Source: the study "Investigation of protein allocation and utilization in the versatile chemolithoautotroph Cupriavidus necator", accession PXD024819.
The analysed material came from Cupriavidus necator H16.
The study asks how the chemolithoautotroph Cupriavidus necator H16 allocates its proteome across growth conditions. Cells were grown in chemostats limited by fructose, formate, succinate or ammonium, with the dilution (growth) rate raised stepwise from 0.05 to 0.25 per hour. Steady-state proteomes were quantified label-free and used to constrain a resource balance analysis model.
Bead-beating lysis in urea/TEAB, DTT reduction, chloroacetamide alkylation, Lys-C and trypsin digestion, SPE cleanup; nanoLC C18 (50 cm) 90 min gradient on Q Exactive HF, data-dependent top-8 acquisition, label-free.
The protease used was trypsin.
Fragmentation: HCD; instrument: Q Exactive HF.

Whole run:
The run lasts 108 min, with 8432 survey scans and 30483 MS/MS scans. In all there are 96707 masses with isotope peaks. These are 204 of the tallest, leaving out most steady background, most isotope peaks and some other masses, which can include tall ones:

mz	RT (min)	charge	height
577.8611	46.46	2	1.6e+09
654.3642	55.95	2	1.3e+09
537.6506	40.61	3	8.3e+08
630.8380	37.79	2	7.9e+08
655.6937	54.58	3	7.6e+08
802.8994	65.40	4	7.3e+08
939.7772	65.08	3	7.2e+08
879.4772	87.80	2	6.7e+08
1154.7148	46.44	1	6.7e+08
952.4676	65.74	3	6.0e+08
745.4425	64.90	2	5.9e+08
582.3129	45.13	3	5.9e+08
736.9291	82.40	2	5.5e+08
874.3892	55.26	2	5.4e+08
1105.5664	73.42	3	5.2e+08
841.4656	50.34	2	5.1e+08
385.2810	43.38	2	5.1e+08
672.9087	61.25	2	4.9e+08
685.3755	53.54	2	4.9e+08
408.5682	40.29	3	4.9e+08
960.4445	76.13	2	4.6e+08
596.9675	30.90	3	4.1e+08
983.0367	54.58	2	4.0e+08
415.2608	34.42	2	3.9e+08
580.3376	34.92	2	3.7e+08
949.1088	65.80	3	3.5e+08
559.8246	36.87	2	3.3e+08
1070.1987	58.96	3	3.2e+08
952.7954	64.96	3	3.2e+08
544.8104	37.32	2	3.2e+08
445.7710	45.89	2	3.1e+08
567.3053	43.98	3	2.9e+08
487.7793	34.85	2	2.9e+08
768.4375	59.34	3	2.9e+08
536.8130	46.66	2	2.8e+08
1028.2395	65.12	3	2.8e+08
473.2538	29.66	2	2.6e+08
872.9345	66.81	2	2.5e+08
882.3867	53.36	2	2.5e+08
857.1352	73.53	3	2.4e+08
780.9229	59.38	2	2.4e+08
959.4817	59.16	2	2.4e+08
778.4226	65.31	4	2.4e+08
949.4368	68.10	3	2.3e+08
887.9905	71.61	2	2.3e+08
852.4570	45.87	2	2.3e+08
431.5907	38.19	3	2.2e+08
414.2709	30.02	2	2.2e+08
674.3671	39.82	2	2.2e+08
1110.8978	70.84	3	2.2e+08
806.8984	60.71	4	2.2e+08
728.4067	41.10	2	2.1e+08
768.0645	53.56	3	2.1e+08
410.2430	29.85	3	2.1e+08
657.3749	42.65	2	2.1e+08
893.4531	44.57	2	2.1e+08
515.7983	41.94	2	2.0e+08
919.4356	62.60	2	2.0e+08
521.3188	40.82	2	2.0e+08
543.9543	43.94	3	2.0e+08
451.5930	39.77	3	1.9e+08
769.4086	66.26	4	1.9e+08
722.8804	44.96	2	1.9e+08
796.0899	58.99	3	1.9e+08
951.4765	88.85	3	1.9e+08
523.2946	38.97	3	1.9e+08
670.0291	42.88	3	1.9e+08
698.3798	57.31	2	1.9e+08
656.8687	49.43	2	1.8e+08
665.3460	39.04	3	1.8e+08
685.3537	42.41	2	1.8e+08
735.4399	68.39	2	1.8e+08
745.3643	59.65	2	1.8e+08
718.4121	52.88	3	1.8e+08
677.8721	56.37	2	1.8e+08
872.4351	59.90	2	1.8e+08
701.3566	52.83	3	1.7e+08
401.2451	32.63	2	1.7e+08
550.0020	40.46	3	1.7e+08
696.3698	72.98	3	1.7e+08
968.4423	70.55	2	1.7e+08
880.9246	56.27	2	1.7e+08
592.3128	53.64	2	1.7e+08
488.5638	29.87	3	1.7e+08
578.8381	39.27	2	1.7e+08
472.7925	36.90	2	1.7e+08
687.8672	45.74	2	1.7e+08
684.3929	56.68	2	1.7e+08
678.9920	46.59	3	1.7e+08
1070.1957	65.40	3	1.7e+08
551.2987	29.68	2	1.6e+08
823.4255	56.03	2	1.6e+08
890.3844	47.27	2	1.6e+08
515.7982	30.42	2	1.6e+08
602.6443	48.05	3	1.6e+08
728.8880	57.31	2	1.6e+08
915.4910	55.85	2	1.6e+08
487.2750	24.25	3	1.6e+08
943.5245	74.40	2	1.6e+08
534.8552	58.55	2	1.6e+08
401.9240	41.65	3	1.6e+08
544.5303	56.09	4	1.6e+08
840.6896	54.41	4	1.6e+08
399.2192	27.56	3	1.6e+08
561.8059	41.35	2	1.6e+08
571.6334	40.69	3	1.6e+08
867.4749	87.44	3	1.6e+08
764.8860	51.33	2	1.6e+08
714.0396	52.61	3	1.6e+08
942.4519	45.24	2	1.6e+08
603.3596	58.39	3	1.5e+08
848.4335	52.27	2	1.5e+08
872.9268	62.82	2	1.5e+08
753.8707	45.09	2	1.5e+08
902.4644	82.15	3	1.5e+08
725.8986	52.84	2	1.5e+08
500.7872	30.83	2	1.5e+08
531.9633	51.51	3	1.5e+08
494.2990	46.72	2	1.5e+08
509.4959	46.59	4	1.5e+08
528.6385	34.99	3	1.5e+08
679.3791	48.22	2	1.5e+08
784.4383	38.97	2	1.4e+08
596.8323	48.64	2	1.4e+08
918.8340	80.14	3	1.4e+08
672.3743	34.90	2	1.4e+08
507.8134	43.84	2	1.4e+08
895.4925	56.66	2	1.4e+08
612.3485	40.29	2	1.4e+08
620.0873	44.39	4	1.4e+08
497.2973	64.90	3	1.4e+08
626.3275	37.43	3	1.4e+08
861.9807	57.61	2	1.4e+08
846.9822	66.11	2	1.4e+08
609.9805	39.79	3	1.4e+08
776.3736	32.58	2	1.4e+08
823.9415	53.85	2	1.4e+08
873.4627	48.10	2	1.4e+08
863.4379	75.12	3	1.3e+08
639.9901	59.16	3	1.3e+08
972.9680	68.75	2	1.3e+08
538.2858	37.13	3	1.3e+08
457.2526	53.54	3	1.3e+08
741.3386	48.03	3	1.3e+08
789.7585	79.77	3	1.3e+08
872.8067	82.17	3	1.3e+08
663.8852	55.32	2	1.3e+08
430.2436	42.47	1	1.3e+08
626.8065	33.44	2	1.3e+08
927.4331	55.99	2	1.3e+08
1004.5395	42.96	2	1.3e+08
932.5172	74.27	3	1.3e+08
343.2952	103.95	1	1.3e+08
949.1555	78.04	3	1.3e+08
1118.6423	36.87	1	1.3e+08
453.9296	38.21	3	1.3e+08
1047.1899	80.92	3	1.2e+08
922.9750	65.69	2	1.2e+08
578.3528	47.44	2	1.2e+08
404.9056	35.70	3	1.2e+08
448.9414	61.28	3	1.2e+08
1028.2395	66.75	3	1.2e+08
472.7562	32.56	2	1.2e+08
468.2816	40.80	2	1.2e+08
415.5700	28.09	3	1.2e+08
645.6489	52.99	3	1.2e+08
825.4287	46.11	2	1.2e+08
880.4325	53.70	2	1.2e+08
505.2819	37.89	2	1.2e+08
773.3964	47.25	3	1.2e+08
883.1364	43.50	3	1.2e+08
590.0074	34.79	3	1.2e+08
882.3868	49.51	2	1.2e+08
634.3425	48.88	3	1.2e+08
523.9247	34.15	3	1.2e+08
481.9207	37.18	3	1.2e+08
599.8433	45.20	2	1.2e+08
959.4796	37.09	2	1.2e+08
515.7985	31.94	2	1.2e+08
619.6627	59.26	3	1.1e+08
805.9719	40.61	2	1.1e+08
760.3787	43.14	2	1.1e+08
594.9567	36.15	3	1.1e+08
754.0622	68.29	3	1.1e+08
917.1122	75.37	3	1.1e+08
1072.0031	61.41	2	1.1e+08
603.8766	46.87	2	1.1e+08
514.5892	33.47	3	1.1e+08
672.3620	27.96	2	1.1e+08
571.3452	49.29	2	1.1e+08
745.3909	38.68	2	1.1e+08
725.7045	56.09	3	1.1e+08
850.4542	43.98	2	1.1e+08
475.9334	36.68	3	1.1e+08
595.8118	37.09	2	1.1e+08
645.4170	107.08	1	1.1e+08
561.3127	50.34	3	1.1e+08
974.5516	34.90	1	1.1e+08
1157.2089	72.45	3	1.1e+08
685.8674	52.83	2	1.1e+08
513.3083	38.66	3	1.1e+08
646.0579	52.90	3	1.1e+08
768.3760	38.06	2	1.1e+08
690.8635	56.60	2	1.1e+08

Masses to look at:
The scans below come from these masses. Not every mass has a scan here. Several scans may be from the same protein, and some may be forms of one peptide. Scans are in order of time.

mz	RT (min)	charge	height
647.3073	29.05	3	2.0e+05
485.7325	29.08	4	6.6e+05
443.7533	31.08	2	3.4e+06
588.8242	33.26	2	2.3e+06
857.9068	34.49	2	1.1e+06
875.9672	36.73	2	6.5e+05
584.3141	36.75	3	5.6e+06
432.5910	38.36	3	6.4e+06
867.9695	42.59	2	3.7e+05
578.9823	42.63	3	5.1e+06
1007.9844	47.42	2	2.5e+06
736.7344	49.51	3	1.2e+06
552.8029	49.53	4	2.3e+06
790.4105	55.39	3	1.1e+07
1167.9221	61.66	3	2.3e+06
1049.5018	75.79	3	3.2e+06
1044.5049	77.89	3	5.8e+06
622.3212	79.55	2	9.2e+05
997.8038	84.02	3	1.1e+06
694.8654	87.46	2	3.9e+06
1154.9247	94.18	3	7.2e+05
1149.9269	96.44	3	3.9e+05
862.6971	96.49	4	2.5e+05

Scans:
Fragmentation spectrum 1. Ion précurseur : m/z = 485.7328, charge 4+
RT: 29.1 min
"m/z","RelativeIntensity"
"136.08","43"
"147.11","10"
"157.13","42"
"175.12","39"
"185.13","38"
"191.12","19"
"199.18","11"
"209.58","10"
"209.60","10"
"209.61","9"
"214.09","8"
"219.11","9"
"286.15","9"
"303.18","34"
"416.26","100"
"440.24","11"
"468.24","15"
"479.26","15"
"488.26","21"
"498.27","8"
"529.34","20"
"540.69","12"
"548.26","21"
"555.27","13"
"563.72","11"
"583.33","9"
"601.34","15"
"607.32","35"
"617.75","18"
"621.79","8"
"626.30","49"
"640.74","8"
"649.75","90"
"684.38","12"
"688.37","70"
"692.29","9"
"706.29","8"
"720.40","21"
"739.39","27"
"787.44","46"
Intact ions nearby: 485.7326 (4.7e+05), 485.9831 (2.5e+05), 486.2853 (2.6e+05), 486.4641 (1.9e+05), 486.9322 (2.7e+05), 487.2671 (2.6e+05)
Peptide: AFNDM[Oxidation]HGHAEGDLILQR (0.90)
Source protein: Bifunctional diguanylate cyclase/phosphodiesterase (H16_B2043, Q0JZJ9)
Interpreted peaks: 175.12 y1, 191.12 a2, 219.11 b2, 286.15 y2-17, 303.18 y2, 416.26 y3, 529.34 y4, 563.72 b10^2, 640.74 b12-18^2, 649.75 b12^2, 706.29 b13^2

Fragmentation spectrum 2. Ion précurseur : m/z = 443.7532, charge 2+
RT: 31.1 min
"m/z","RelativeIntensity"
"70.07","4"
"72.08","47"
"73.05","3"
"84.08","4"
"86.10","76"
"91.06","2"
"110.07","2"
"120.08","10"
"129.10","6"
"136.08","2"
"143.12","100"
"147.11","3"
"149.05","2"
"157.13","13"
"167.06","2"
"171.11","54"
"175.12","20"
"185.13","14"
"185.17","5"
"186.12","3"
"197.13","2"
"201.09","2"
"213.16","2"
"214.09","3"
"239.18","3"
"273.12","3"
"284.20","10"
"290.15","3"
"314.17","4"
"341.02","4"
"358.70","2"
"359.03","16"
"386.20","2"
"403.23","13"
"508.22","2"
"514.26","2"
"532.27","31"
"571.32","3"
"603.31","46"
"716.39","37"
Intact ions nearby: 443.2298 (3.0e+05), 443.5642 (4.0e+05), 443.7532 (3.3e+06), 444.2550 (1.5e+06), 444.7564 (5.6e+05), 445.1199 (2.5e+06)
Peptide: AVLAEIDR (0.99)
Source protein: Predicted RNA-binding protein containing KH domain (H16_A2449, Q0K8Y3)
Interpreted peaks: 72.08 Imm-V, 86.10 Imm-L/I, 143.12 a2, 157.13 internal-LA-28, 171.11 b2, 175.12 y1, 185.13 internal-LA, 185.17 internal-VL-28, 201.09 internal-AE, 213.16 internal-VL, 273.12 y2-17, 284.20 b3, 290.15 y2, 314.17 internal-LAE, 358.70 y6^2, 386.20 y3-17, 403.23 y3, 514.26 y4-18, 532.27 y4, 603.31 y5, 716.39 y6

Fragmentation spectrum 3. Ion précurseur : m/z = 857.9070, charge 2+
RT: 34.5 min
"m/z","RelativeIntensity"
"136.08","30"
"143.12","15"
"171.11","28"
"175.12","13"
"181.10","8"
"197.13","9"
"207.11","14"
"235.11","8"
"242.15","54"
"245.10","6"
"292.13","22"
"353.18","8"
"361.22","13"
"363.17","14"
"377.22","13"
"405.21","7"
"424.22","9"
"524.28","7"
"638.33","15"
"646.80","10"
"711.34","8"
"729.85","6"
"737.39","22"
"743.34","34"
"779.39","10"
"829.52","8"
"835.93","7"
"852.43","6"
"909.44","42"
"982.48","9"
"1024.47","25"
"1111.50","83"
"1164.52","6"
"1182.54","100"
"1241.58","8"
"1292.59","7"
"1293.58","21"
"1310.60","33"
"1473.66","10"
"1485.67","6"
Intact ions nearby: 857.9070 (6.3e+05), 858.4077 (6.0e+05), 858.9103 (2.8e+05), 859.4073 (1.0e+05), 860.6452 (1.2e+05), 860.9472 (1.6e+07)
Peptide: GLAYQASDGDVNYSVR (0.99)
Source protein: Cysteine--tRNA ligase (cysS, Q0KCA9)
Interpreted peaks: 136.08 Imm-Y, 143.12 a2, 171.11 b2, 175.12 y1, 207.11 internal-AY-28, 235.11 internal-AY, 242.15 b3, 292.13 internal-YQ, 361.22 y3, 363.17 internal-AYQ, 377.22 a4, 405.21 b4, 524.28 y4, 638.33 y5, 646.80 y12-18^2, 737.39 y6, 852.43 y7, 909.44 y8, 1024.47 y9, 1111.50 y10, 1164.52 y11-18, 1182.54 y11, 1292.59 y12-18, 1293.58 y12-17, 1310.60 y12, 1473.66 y13

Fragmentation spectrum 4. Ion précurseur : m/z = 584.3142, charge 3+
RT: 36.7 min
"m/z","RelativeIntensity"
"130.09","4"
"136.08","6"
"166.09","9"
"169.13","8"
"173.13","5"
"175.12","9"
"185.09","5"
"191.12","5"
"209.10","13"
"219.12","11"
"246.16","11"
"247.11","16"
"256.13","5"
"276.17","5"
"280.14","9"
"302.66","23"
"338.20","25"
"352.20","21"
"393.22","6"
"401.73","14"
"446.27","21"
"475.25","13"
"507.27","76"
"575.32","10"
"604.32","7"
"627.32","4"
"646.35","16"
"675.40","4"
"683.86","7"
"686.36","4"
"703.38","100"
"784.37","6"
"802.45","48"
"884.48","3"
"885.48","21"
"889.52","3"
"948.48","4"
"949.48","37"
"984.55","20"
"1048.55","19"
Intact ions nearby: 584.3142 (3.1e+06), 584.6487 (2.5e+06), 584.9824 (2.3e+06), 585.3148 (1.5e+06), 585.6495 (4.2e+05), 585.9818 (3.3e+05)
Peptide: AHALNPVVM[Oxidation]VGAEGLTR (0.99)
Source protein: Predicted RNA-binding protein containing KH domain (H16_A2449, Q0K8Y3)
Interpreted peaks: 175.12 y1, 209.10 b2, 219.12 internal-VM[Oxidation]-28, 247.11 internal-VM[Oxidation], 276.17 y2, 280.14 b3, 302.66 b6^2, 352.20 b7^2, 393.22 b4, 401.73 b8^2, 446.27 y4, 475.25 b9^2, 507.27 b5, 575.32 y5, 604.32 b6, 646.35 y6, 686.36 b7-17, 885.48 y9-64, 984.55 y10-64

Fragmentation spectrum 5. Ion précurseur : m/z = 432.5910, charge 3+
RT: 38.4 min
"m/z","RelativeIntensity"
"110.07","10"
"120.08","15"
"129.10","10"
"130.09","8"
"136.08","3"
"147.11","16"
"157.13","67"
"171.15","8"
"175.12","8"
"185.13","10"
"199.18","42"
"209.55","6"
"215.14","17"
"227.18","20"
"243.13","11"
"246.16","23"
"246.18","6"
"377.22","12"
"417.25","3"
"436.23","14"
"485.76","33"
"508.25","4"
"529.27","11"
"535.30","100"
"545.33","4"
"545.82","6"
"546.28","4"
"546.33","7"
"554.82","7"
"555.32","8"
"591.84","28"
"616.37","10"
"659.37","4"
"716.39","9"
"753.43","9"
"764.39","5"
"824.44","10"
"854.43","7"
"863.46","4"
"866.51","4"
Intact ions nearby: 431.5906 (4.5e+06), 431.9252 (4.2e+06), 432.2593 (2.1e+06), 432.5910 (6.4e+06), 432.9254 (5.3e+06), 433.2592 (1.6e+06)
Peptide: LLVVWRPGEAR (0.99)
Source protein: Predicted RNA-binding protein containing KH domain (H16_A2449, Q0K8Y3)
Interpreted peaks: 175.12 y1, 199.18 a2, 227.18 b2, 246.16 y2, 436.23 y7^2, 485.76 y8^2, 529.27 y5, 535.30 y9^2, 591.84 y10^2, 854.43 y7-17
Probably co-isolated: AIEILHAAEVVK, 3+, precursor 431.59. Ions: 147.11 y1, 185.13 b2, 246.18 y2, 545.33 y5, 616.37 y6, 753.43 y7, 866.51 y8

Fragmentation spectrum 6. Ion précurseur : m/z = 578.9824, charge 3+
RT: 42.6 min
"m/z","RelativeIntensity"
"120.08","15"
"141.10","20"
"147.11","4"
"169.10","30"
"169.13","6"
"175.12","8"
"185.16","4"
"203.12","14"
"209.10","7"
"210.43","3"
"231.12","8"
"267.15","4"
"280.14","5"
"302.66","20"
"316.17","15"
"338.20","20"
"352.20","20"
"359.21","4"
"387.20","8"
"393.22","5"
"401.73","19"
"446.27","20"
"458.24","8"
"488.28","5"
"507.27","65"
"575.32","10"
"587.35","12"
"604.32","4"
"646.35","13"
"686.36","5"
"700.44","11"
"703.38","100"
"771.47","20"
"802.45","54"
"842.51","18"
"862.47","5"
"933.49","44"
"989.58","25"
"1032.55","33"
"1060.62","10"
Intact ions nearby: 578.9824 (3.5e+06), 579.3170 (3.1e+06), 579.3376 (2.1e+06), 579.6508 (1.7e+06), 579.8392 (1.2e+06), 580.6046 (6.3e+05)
Relative to scan 4, the neutral mass is about 16.00 Da lighter. Shared peaks include scan 4's b6, b6^2, b7^2, b8^2, y1, y4, y5 and y6.
Peptide: AHALNPVVMVGAEGLTR (0.99)
Source protein: Predicted RNA-binding protein containing KH domain (H16_A2449, Q0K8Y3)
Interpreted peaks: 175.12 y1, 203.12 internal-VM-28, 209.10 b2, 231.12 internal-VM, 280.14 b3, 302.66 b6^2, 352.20 b7^2, 387.20 internal-VMVG, 393.22 b4, 401.73 b8^2, 446.27 y4, 507.27 b5, 575.32 y5, 604.32 b6, 646.35 y6, 686.36 b7-17, 802.45 b8

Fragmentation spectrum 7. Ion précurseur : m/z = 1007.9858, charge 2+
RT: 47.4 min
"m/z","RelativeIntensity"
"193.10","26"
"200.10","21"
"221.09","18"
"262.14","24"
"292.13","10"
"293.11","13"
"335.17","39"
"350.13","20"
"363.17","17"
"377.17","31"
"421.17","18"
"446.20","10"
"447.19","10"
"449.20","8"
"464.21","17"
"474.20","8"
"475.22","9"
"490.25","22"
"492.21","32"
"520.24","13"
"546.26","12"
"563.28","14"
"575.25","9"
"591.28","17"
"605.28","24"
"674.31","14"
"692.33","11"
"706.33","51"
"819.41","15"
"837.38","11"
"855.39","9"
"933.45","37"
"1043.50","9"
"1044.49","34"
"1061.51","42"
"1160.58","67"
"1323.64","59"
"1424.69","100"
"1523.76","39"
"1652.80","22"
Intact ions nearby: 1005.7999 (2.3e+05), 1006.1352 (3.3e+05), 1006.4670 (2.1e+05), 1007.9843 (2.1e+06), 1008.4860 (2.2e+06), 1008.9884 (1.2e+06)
Peptide: AAGYEVTYVQNITDIDDK (0.99)
Source protein: Cysteine--tRNA ligase (cysS, Q0KCA9)
Interpreted peaks: 193.10 internal-GY-28, 200.10 b3, 221.09 internal-GY, 262.14 y2, 292.13 internal-AGY, 293.11 internal-YE, 335.17 a4, 350.13 internal-GYE, 363.17 b4, 377.17 y3, 421.17 internal-AGYE, 449.20 internal-GYEV, 464.21 a5, 474.20 b5-18, 490.25 y4, 492.21 b5, 563.28 a6, 591.28 b6, 605.28 y5, 674.31 b7-18, 692.33 b7, 706.33 y6, 819.41 y7, 837.38 b8-18, 855.39 b8, 933.45 y8, 1043.50 y9-18, 1044.49 y9-17, 1061.51 y9, 1160.58 y10, 1323.64 y11, 1424.69 y12, 1523.76 y13, 1652.80 y14

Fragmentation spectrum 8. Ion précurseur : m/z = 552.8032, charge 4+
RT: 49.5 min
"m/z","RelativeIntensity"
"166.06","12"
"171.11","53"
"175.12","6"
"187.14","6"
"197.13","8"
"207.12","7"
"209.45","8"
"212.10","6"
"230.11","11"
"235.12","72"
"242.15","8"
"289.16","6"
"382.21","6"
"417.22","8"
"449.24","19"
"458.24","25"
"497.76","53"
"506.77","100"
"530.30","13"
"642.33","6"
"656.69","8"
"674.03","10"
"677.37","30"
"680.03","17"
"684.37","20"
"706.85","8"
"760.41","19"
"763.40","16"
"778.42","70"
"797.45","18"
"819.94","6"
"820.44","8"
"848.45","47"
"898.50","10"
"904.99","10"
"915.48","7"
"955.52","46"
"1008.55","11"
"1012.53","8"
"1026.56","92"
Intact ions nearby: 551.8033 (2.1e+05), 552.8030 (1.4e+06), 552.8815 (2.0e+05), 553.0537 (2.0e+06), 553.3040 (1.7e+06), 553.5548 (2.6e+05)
Peptide: GLAGTLGLLERDPHTFLQGGR (0.99)
Source protein: Cysteine--tRNA ligase (cysS, Q0KCA9)
Interpreted peaks: 171.11 b2, 175.12 y1, 207.12 internal-PH-28, 212.10 internal-AGT-18, 230.11 internal-AGT, 235.12 internal-PH, 242.15 b3, 289.16 y3, 382.21 b5-18, 417.22 y4, 449.24 y8-18^2, 458.24 y8^2, 497.76 y9-18^2, 506.77 y9^2, 530.30 y5, 642.33 y11^2, 677.37 y6, 680.03 y19^3, 706.85 y12^2, 760.41 y7-18, 763.40 y13^2, 778.42 y7, 819.94 y14^2, 820.44 y14^2+i, 848.45 y15^2, 904.99 y16^2, 915.48 y8, 955.52 y17^2, 1012.53 y9

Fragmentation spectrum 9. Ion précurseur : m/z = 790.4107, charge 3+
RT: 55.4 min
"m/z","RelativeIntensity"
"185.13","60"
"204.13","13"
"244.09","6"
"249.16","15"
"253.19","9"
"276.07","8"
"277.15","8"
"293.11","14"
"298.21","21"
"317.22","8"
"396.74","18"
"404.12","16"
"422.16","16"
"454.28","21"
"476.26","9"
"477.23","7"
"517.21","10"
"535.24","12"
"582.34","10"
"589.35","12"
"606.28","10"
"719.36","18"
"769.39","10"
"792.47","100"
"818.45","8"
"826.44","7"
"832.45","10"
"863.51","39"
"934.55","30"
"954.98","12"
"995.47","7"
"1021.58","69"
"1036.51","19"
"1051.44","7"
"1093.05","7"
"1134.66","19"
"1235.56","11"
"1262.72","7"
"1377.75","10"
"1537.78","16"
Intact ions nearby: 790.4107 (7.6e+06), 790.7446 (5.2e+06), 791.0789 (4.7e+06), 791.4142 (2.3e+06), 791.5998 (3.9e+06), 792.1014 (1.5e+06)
Peptide: IAIYEEIC[Carbamidomethyl]DQLSAAPIQHIGK (0.99)
Source protein: Predicted RNA-binding protein containing KH domain (H16_A2449, Q0K8Y3)
Interpreted peaks: 185.13 b2, 204.13 y2, 244.09 internal-DQ, 249.16 internal-IY-28, 276.07 internal-C[Carbamidomethyl]D, 277.15 internal-IY, 293.11 internal-YE, 298.21 b3, 317.22 y3, 396.74 y7^2, 404.12 internal-C[Carbamidomethyl]DQ, 422.16 internal-YEE, 454.28 y4, 476.26 internal-PIQH, 477.23 internal-AIYE, 517.21 internal-IC[Carbamidomethyl]DQ, 535.24 internal-IYEE, 582.34 y5, 589.35 internal-PIQHI, 719.36 b6, 769.39 y14^2, 792.47 y7, 832.45 b7, 863.51 y8, 934.55 y9, 954.98 y17^2, 1021.58 y10, 1036.51 y18^2, 1093.05 y19^2, 1134.66 y11, 1235.56 b10, 1262.72 y12, 1377.75 y13, 1537.78 y14

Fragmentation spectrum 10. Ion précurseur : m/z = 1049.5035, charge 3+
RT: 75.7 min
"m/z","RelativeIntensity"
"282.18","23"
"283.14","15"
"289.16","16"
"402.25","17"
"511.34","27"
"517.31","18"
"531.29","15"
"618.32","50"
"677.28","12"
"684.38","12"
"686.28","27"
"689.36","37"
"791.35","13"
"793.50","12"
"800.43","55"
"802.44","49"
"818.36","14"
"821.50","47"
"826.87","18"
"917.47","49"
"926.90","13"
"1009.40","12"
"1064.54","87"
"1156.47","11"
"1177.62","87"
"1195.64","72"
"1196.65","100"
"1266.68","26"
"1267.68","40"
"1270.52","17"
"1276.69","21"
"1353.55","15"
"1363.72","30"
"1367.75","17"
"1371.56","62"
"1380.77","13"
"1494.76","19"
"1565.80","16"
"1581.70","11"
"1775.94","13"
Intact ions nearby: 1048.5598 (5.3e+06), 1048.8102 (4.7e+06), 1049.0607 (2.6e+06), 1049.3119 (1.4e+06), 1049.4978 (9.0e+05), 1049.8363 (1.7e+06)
Peptide: RFAEAM[Oxidation]GDDFNTPIAMSVLFDLASEINR (0.99)
Source protein: Cysteine--tRNA ligase (cysS, Q0KCA9)
Interpreted peaks: 282.18 internal-PIA, 289.16 y2, 402.25 y3, 531.29 y4, 618.32 y5, 677.28 b12-18^2, 686.28 b12^2, 689.36 y6, 791.35 b14^2, 802.44 y7, 818.36 b15-17^2, 826.87 b15^2, 917.47 y8, 926.90 b17-18^2, 1009.40 b9, 1064.54 y9, 1156.47 b10, 1177.62 y10, 1270.52 b11, 1276.69 y11, 1353.55 b12-18, 1363.72 y12, 1371.56 b12, 1494.76 y13, 1565.80 y14, 1581.70 b14, 1775.94 y16

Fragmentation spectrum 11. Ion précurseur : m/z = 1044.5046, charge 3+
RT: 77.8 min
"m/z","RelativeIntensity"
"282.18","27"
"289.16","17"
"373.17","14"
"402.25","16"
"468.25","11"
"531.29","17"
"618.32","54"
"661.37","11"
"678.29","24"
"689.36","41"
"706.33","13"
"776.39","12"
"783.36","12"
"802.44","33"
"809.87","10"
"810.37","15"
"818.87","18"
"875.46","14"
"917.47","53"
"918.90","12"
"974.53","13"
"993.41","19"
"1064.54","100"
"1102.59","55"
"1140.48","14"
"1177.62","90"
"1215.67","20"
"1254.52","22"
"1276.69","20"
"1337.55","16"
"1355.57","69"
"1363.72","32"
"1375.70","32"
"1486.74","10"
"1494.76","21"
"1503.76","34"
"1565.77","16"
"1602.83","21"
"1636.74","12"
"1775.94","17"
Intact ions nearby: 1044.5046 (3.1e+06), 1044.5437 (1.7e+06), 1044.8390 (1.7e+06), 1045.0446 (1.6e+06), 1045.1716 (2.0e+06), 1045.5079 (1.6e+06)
Peptide: RFAEAMGDDFNTPIAMSVLFDLASEINR picked at isotope +1 (0.99)
Source protein: Cysteine--tRNA ligase (cysS, Q0KCA9)
Interpreted peaks: 282.18 internal-PIA, 289.16 y2, 402.25 y3, 531.29 y4, 618.32 y5, 678.29 b12^2, 689.36 y6, 706.33 b6, 783.36 b14^2, 802.44 y7, 809.87 b15-18^2, 810.37 b15-17^2, 818.87 b15^2, 917.47 y8, 918.90 b17-18^2, 993.41 b9, 1064.54 y9, 1140.48 b10, 1177.62 y10, 1254.52 b11, 1276.69 y11, 1337.55 b12-18, 1355.57 b12, 1363.72 y12, 1494.76 y13, 1636.74 b15, 1775.94 y16

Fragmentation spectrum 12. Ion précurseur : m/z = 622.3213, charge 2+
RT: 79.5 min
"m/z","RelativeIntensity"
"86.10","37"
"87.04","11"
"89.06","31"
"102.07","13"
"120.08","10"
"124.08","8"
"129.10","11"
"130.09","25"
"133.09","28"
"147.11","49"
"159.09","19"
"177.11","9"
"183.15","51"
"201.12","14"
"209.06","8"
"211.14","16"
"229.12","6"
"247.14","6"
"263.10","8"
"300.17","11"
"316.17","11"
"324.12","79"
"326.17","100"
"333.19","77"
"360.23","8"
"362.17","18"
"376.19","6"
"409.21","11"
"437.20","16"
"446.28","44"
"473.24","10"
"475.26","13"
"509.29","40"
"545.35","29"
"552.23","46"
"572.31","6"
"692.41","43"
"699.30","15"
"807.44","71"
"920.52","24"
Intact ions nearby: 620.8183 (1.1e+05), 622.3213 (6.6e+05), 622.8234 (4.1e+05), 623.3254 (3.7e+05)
Peptide: [Gln->pyro-Glu]-QDPLDFVLWK (0.99)
Source protein: Cysteine--tRNA ligase (cysS, Q0KCA9)
Interpreted peaks: 86.10 Imm-L/I, 120.08 Imm-F, 129.10 y1-18, 130.09 y1-17, 147.11 y1, 159.09 Imm-W, 183.15 internal-PL-28, 201.12 internal-LD-28, 209.06 b2-18, 211.14 internal-PL, 229.12 internal-LD, 247.14 internal-FV, 263.10 internal-DF, 300.17 internal-LW, 316.17 y2-17, 324.12 b3, 326.17 internal-DPL, 333.19 y2, 360.23 internal-FVL, 362.17 internal-DFV, 376.19 internal-LDF, 409.21 a4, 437.20 b4, 446.28 y3, 473.24 internal-PLDF, 475.26 internal-LDFV, 509.29 y8^2, 545.35 y4, 552.23 b5, 572.31 internal-PLDFV, 692.41 y5, 699.30 b6, 807.44 y6, 920.52 y7

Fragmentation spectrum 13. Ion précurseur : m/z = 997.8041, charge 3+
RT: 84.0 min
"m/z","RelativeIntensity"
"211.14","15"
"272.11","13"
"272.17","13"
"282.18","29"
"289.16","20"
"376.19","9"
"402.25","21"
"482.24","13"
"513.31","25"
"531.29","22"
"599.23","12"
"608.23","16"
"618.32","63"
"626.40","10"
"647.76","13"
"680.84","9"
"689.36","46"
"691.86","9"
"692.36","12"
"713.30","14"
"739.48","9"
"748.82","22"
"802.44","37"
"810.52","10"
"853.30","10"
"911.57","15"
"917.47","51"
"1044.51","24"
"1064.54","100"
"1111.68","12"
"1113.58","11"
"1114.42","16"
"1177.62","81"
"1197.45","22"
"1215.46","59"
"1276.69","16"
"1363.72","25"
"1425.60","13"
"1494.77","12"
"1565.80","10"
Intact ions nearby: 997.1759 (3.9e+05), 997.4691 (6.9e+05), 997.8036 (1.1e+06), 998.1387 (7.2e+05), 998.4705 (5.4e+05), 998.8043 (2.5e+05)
Peptide: FAEAM[Oxidation]GDDFNTPIAMSVLFDLASEINR picked at isotope +1 (0.99)
Source protein: Cysteine--tRNA ligase (cysS, Q0KCA9)
Interpreted peaks: 211.14 internal-PI, 282.18 internal-PIA, 289.16 y2, 376.19 internal-LFD, 402.25 y3, 531.29 y4, 618.32 y5, 689.36 y6, 802.44 y7, 853.30 b8, 917.47 y8, 1064.54 y9, 1114.42 b10, 1177.62 y10, 1197.45 b11-18, 1215.46 b11, 1276.69 y11, 1363.72 y12, 1425.60 b13, 1494.77 y13, 1565.80 y14

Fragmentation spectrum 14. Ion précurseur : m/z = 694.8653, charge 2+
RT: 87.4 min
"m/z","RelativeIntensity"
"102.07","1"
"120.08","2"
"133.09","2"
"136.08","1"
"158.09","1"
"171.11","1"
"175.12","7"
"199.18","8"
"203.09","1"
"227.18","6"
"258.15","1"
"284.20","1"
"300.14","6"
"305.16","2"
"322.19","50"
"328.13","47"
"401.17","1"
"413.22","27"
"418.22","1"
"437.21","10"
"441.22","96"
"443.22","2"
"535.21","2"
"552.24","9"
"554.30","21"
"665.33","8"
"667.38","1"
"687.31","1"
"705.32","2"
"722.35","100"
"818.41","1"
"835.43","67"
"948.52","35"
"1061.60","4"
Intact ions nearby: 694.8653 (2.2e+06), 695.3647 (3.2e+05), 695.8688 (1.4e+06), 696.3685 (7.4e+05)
Peptide: C[Pyro-carbamidomethyl]ALLLIGIDDFR (0.70)
Source protein: Bifunctional diguanylate cyclase/phosphodiesterase (H16_B2043, Q0JZJ9), if the peptide is right
Interpreted peaks: 120.08 Imm-F, 158.09 y1-17, 171.11 internal-IG, 175.12 y1, 199.18 internal-LL-28, 227.18 internal-LL, 284.20 internal-LIG, 300.14 a3, 305.16 y2-17, 322.19 y2, 328.13 b3, 401.17 internal-GIDD, 413.22 a4, 418.22 y7^2, 437.21 y3, 441.22 b4, 535.21 y4-17, 552.24 y4, 554.30 b5, 665.33 y5, 667.38 b6, 705.32 y6-17, 722.35 y6, 818.41 y7-17, 835.43 y7, 948.52 y8, 1061.60 y9

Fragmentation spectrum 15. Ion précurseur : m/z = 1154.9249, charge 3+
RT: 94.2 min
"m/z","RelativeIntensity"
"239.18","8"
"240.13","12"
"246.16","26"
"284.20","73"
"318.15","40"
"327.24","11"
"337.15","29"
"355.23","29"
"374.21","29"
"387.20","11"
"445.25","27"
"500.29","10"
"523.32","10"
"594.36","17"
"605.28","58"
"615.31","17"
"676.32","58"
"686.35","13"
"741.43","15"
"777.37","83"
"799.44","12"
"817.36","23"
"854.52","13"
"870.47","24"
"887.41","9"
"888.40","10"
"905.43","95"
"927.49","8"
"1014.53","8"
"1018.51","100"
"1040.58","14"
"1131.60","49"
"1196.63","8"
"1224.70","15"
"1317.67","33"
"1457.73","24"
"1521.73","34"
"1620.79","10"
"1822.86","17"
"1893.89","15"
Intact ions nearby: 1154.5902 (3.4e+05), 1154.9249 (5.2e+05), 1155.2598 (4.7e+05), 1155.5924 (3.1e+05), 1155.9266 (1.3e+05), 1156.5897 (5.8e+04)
Peptide: GLLAPAAFIDALAGSSIASDVGM[Oxidation]WLLQTAC[Carbamidomethyl]AQAR picked at isotope +1 (0.99)
Source protein: Bifunctional diguanylate cyclase/phosphodiesterase (H16_B2043, Q0JZJ9)
Interpreted peaks: 240.13 internal-APA, 246.16 y2, 284.20 b3, 327.24 a4, 355.23 b4, 374.21 y3, 387.20 internal-PAAF, 445.25 y4, 500.29 internal-PAAFI, 523.32 b6, 594.36 b7, 605.28 y5, 615.31 internal-PAAFID, 676.32 y6, 741.43 b8, 777.37 y7, 854.52 b9, 887.41 y8-18, 888.40 y8-17, 905.43 y8, 1018.51 y9, 1040.58 b11, 1131.60 y10, 1224.70 b13, 1317.67 y11, 1457.73 y13-64, 1521.73 y13, 1620.79 y14, 1822.86 y16, 1893.89 y17

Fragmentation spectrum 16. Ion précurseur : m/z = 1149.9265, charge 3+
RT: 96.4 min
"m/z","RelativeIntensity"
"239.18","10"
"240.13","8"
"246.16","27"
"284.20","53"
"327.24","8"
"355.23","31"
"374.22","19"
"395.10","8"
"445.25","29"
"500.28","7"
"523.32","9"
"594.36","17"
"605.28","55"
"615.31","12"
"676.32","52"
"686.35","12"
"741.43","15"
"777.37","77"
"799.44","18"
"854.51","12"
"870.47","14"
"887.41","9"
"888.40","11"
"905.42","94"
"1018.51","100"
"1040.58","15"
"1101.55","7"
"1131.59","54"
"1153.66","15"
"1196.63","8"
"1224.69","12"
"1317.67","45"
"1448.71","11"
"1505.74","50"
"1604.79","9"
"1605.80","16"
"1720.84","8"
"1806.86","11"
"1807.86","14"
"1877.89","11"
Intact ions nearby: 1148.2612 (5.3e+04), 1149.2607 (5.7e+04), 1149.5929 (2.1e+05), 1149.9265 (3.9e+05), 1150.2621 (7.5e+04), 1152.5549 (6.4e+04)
Peptide: GLLAPAAFIDALAGSSIASDVGMWLLQTAC[Carbamidomethyl]AQAR picked at isotope +2 (0.99)
Source protein: Bifunctional diguanylate cyclase/phosphodiesterase (H16_B2043, Q0JZJ9)
Interpreted peaks: 240.13 internal-APA, 246.16 y2, 284.20 b3, 327.24 a4, 355.23 b4, 374.22 y3, 445.25 y4, 500.28 internal-PAAFI, 523.32 b6, 594.36 b7, 605.28 y5, 615.31 internal-PAAFID, 676.32 y6, 741.43 b8, 777.37 y7, 854.51 b9, 887.41 y8-18, 888.40 y8-17, 905.42 y8, 1018.51 y9, 1040.58 b11, 1131.59 y10, 1153.66 b12, 1224.69 b13, 1317.67 y11, 1448.71 y12, 1505.74 y13, 1604.79 y14, 1605.80 y14+i, 1806.86 y16, 1807.86 y16+i, 1877.89 y17

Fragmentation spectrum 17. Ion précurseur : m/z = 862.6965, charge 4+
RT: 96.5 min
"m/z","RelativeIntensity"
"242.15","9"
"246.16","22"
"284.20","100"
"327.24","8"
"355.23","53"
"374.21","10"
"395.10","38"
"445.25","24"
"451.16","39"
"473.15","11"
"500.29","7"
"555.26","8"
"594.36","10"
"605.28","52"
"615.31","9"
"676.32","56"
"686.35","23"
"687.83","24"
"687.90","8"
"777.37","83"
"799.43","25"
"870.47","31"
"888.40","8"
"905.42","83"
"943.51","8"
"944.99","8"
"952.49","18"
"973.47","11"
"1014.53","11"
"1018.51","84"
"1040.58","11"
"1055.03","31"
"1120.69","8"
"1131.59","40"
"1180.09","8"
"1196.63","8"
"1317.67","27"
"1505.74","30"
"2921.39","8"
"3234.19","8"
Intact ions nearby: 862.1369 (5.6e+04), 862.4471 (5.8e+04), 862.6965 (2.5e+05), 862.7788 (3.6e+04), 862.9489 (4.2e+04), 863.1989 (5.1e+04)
Peptide: GLLAPAAFIDALAGSSIASDVGMWLLQTAC[Carbamidomethyl]AQAR picked at isotope +2 (0.90)
Source protein: Bifunctional diguanylate cyclase/phosphodiesterase (H16_B2043, Q0JZJ9)
Interpreted peaks: 242.15 internal-LQ, 246.16 y2, 284.20 b3, 327.24 a4, 355.23 b4, 374.21 y3, 445.25 y4, 500.29 internal-PAAFI, 594.36 b7, 605.28 y5, 615.31 internal-PAAFID, 676.32 y6, 777.37 y7, 888.40 y8-17, 905.42 y8, 1018.51 y9, 1040.58 b11, 1131.59 y10, 1317.67 y11, 1505.74 y13

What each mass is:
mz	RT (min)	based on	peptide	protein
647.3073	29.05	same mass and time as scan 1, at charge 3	AFNDM[Oxidation]HGHAEGDLILQR	Bifunctional diguanylate cyclase/phosphodiesterase (Q0JZJ9)
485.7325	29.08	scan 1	AFNDM[Oxidation]HGHAEGDLILQR	Bifunctional diguanylate cyclase/phosphodiesterase (Q0JZJ9)
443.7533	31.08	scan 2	AVLAEIDR	Predicted RNA-binding protein containing KH domain (Q0K8Y3)
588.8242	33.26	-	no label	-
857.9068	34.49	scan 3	GLAYQASDGDVNYSVR	cysS
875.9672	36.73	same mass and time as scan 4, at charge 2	AHALNPVVM[Oxidation]VGAEGLTR	Predicted RNA-binding protein containing KH domain (Q0K8Y3)
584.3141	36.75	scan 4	AHALNPVVM[Oxidation]VGAEGLTR	Predicted RNA-binding protein containing KH domain (Q0K8Y3)
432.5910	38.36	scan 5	LLVVWRPGEAR	Predicted RNA-binding protein containing KH domain (Q0K8Y3)
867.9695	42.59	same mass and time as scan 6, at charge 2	AHALNPVVMVGAEGLTR	Predicted RNA-binding protein containing KH domain (Q0K8Y3)
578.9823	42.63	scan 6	AHALNPVVMVGAEGLTR	Predicted RNA-binding protein containing KH domain (Q0K8Y3)
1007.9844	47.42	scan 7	AAGYEVTYVQNITDIDDK	cysS
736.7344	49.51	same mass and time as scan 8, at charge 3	GLAGTLGLLERDPHTFLQGGR	cysS
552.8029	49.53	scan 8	GLAGTLGLLERDPHTFLQGGR	cysS
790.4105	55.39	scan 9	IAIYEEIC[Carbamidomethyl]DQLSAAPIQHIGK	Predicted RNA-binding protein containing KH domain (Q0K8Y3)
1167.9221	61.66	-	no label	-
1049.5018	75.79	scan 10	RFAEAM[Oxidation]GDDFNTPIAMSVLFDLASEINR	cysS
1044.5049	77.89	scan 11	RFAEAMGDDFNTPIAMSVLFDLASEINR picked at isotope +1	cysS
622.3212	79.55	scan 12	[Gln->pyro-Glu]-QDPLDFVLWK	cysS
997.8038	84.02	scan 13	FAEAM[Oxidation]GDDFNTPIAMSVLFDLASEINR picked at isotope +1	cysS
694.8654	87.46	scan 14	C[Pyro-carbamidomethyl]ALLLIGIDDFR (uncertain)	Bifunctional diguanylate cyclase/phosphodiesterase (Q0JZJ9), if the peptide is right
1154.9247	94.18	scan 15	GLLAPAAFIDALAGSSIASDVGM[Oxidation]WLLQTAC[Carbamidomethyl]AQAR picked at isotope +1	Bifunctional diguanylate cyclase/phosphodiesterase (Q0JZJ9)
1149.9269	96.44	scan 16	GLLAPAAFIDALAGSSIASDVGMWLLQTAC[Carbamidomethyl]AQAR picked at isotope +2	Bifunctional diguanylate cyclase/phosphodiesterase (Q0JZJ9)
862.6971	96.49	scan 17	GLLAPAAFIDALAGSSIASDVGMWLLQTAC[Carbamidomethyl]AQAR picked at isotope +2	Bifunctional diguanylate cyclase/phosphodiesterase (Q0JZJ9)

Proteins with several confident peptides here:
- Scans 1, 15, 16 and 17: 2 peptides of Bifunctional diguanylate cyclase/phosphodiesterase (H16_B2043, Q0JZJ9). These scans cover residues 58-74 and 232-265 of its 442 residues. Scan 14 may belong here too.
- Scans 2, 4, 5, 6 and 9: 4 peptides of Predicted RNA-binding protein containing KH domain (H16_A2449, Q0K8Y3). These scans cover residues 18-42 and 63-94 of its 167 residues.
- Scans 3, 7, 8, 10, 11, 12 and 13: 6 peptides of Cysteine--tRNA ligase (cysS, Q0KCA9). These scans cover residues 58-75, 134-149, 178-187, 347-374 and 386-406 of its 462 residues.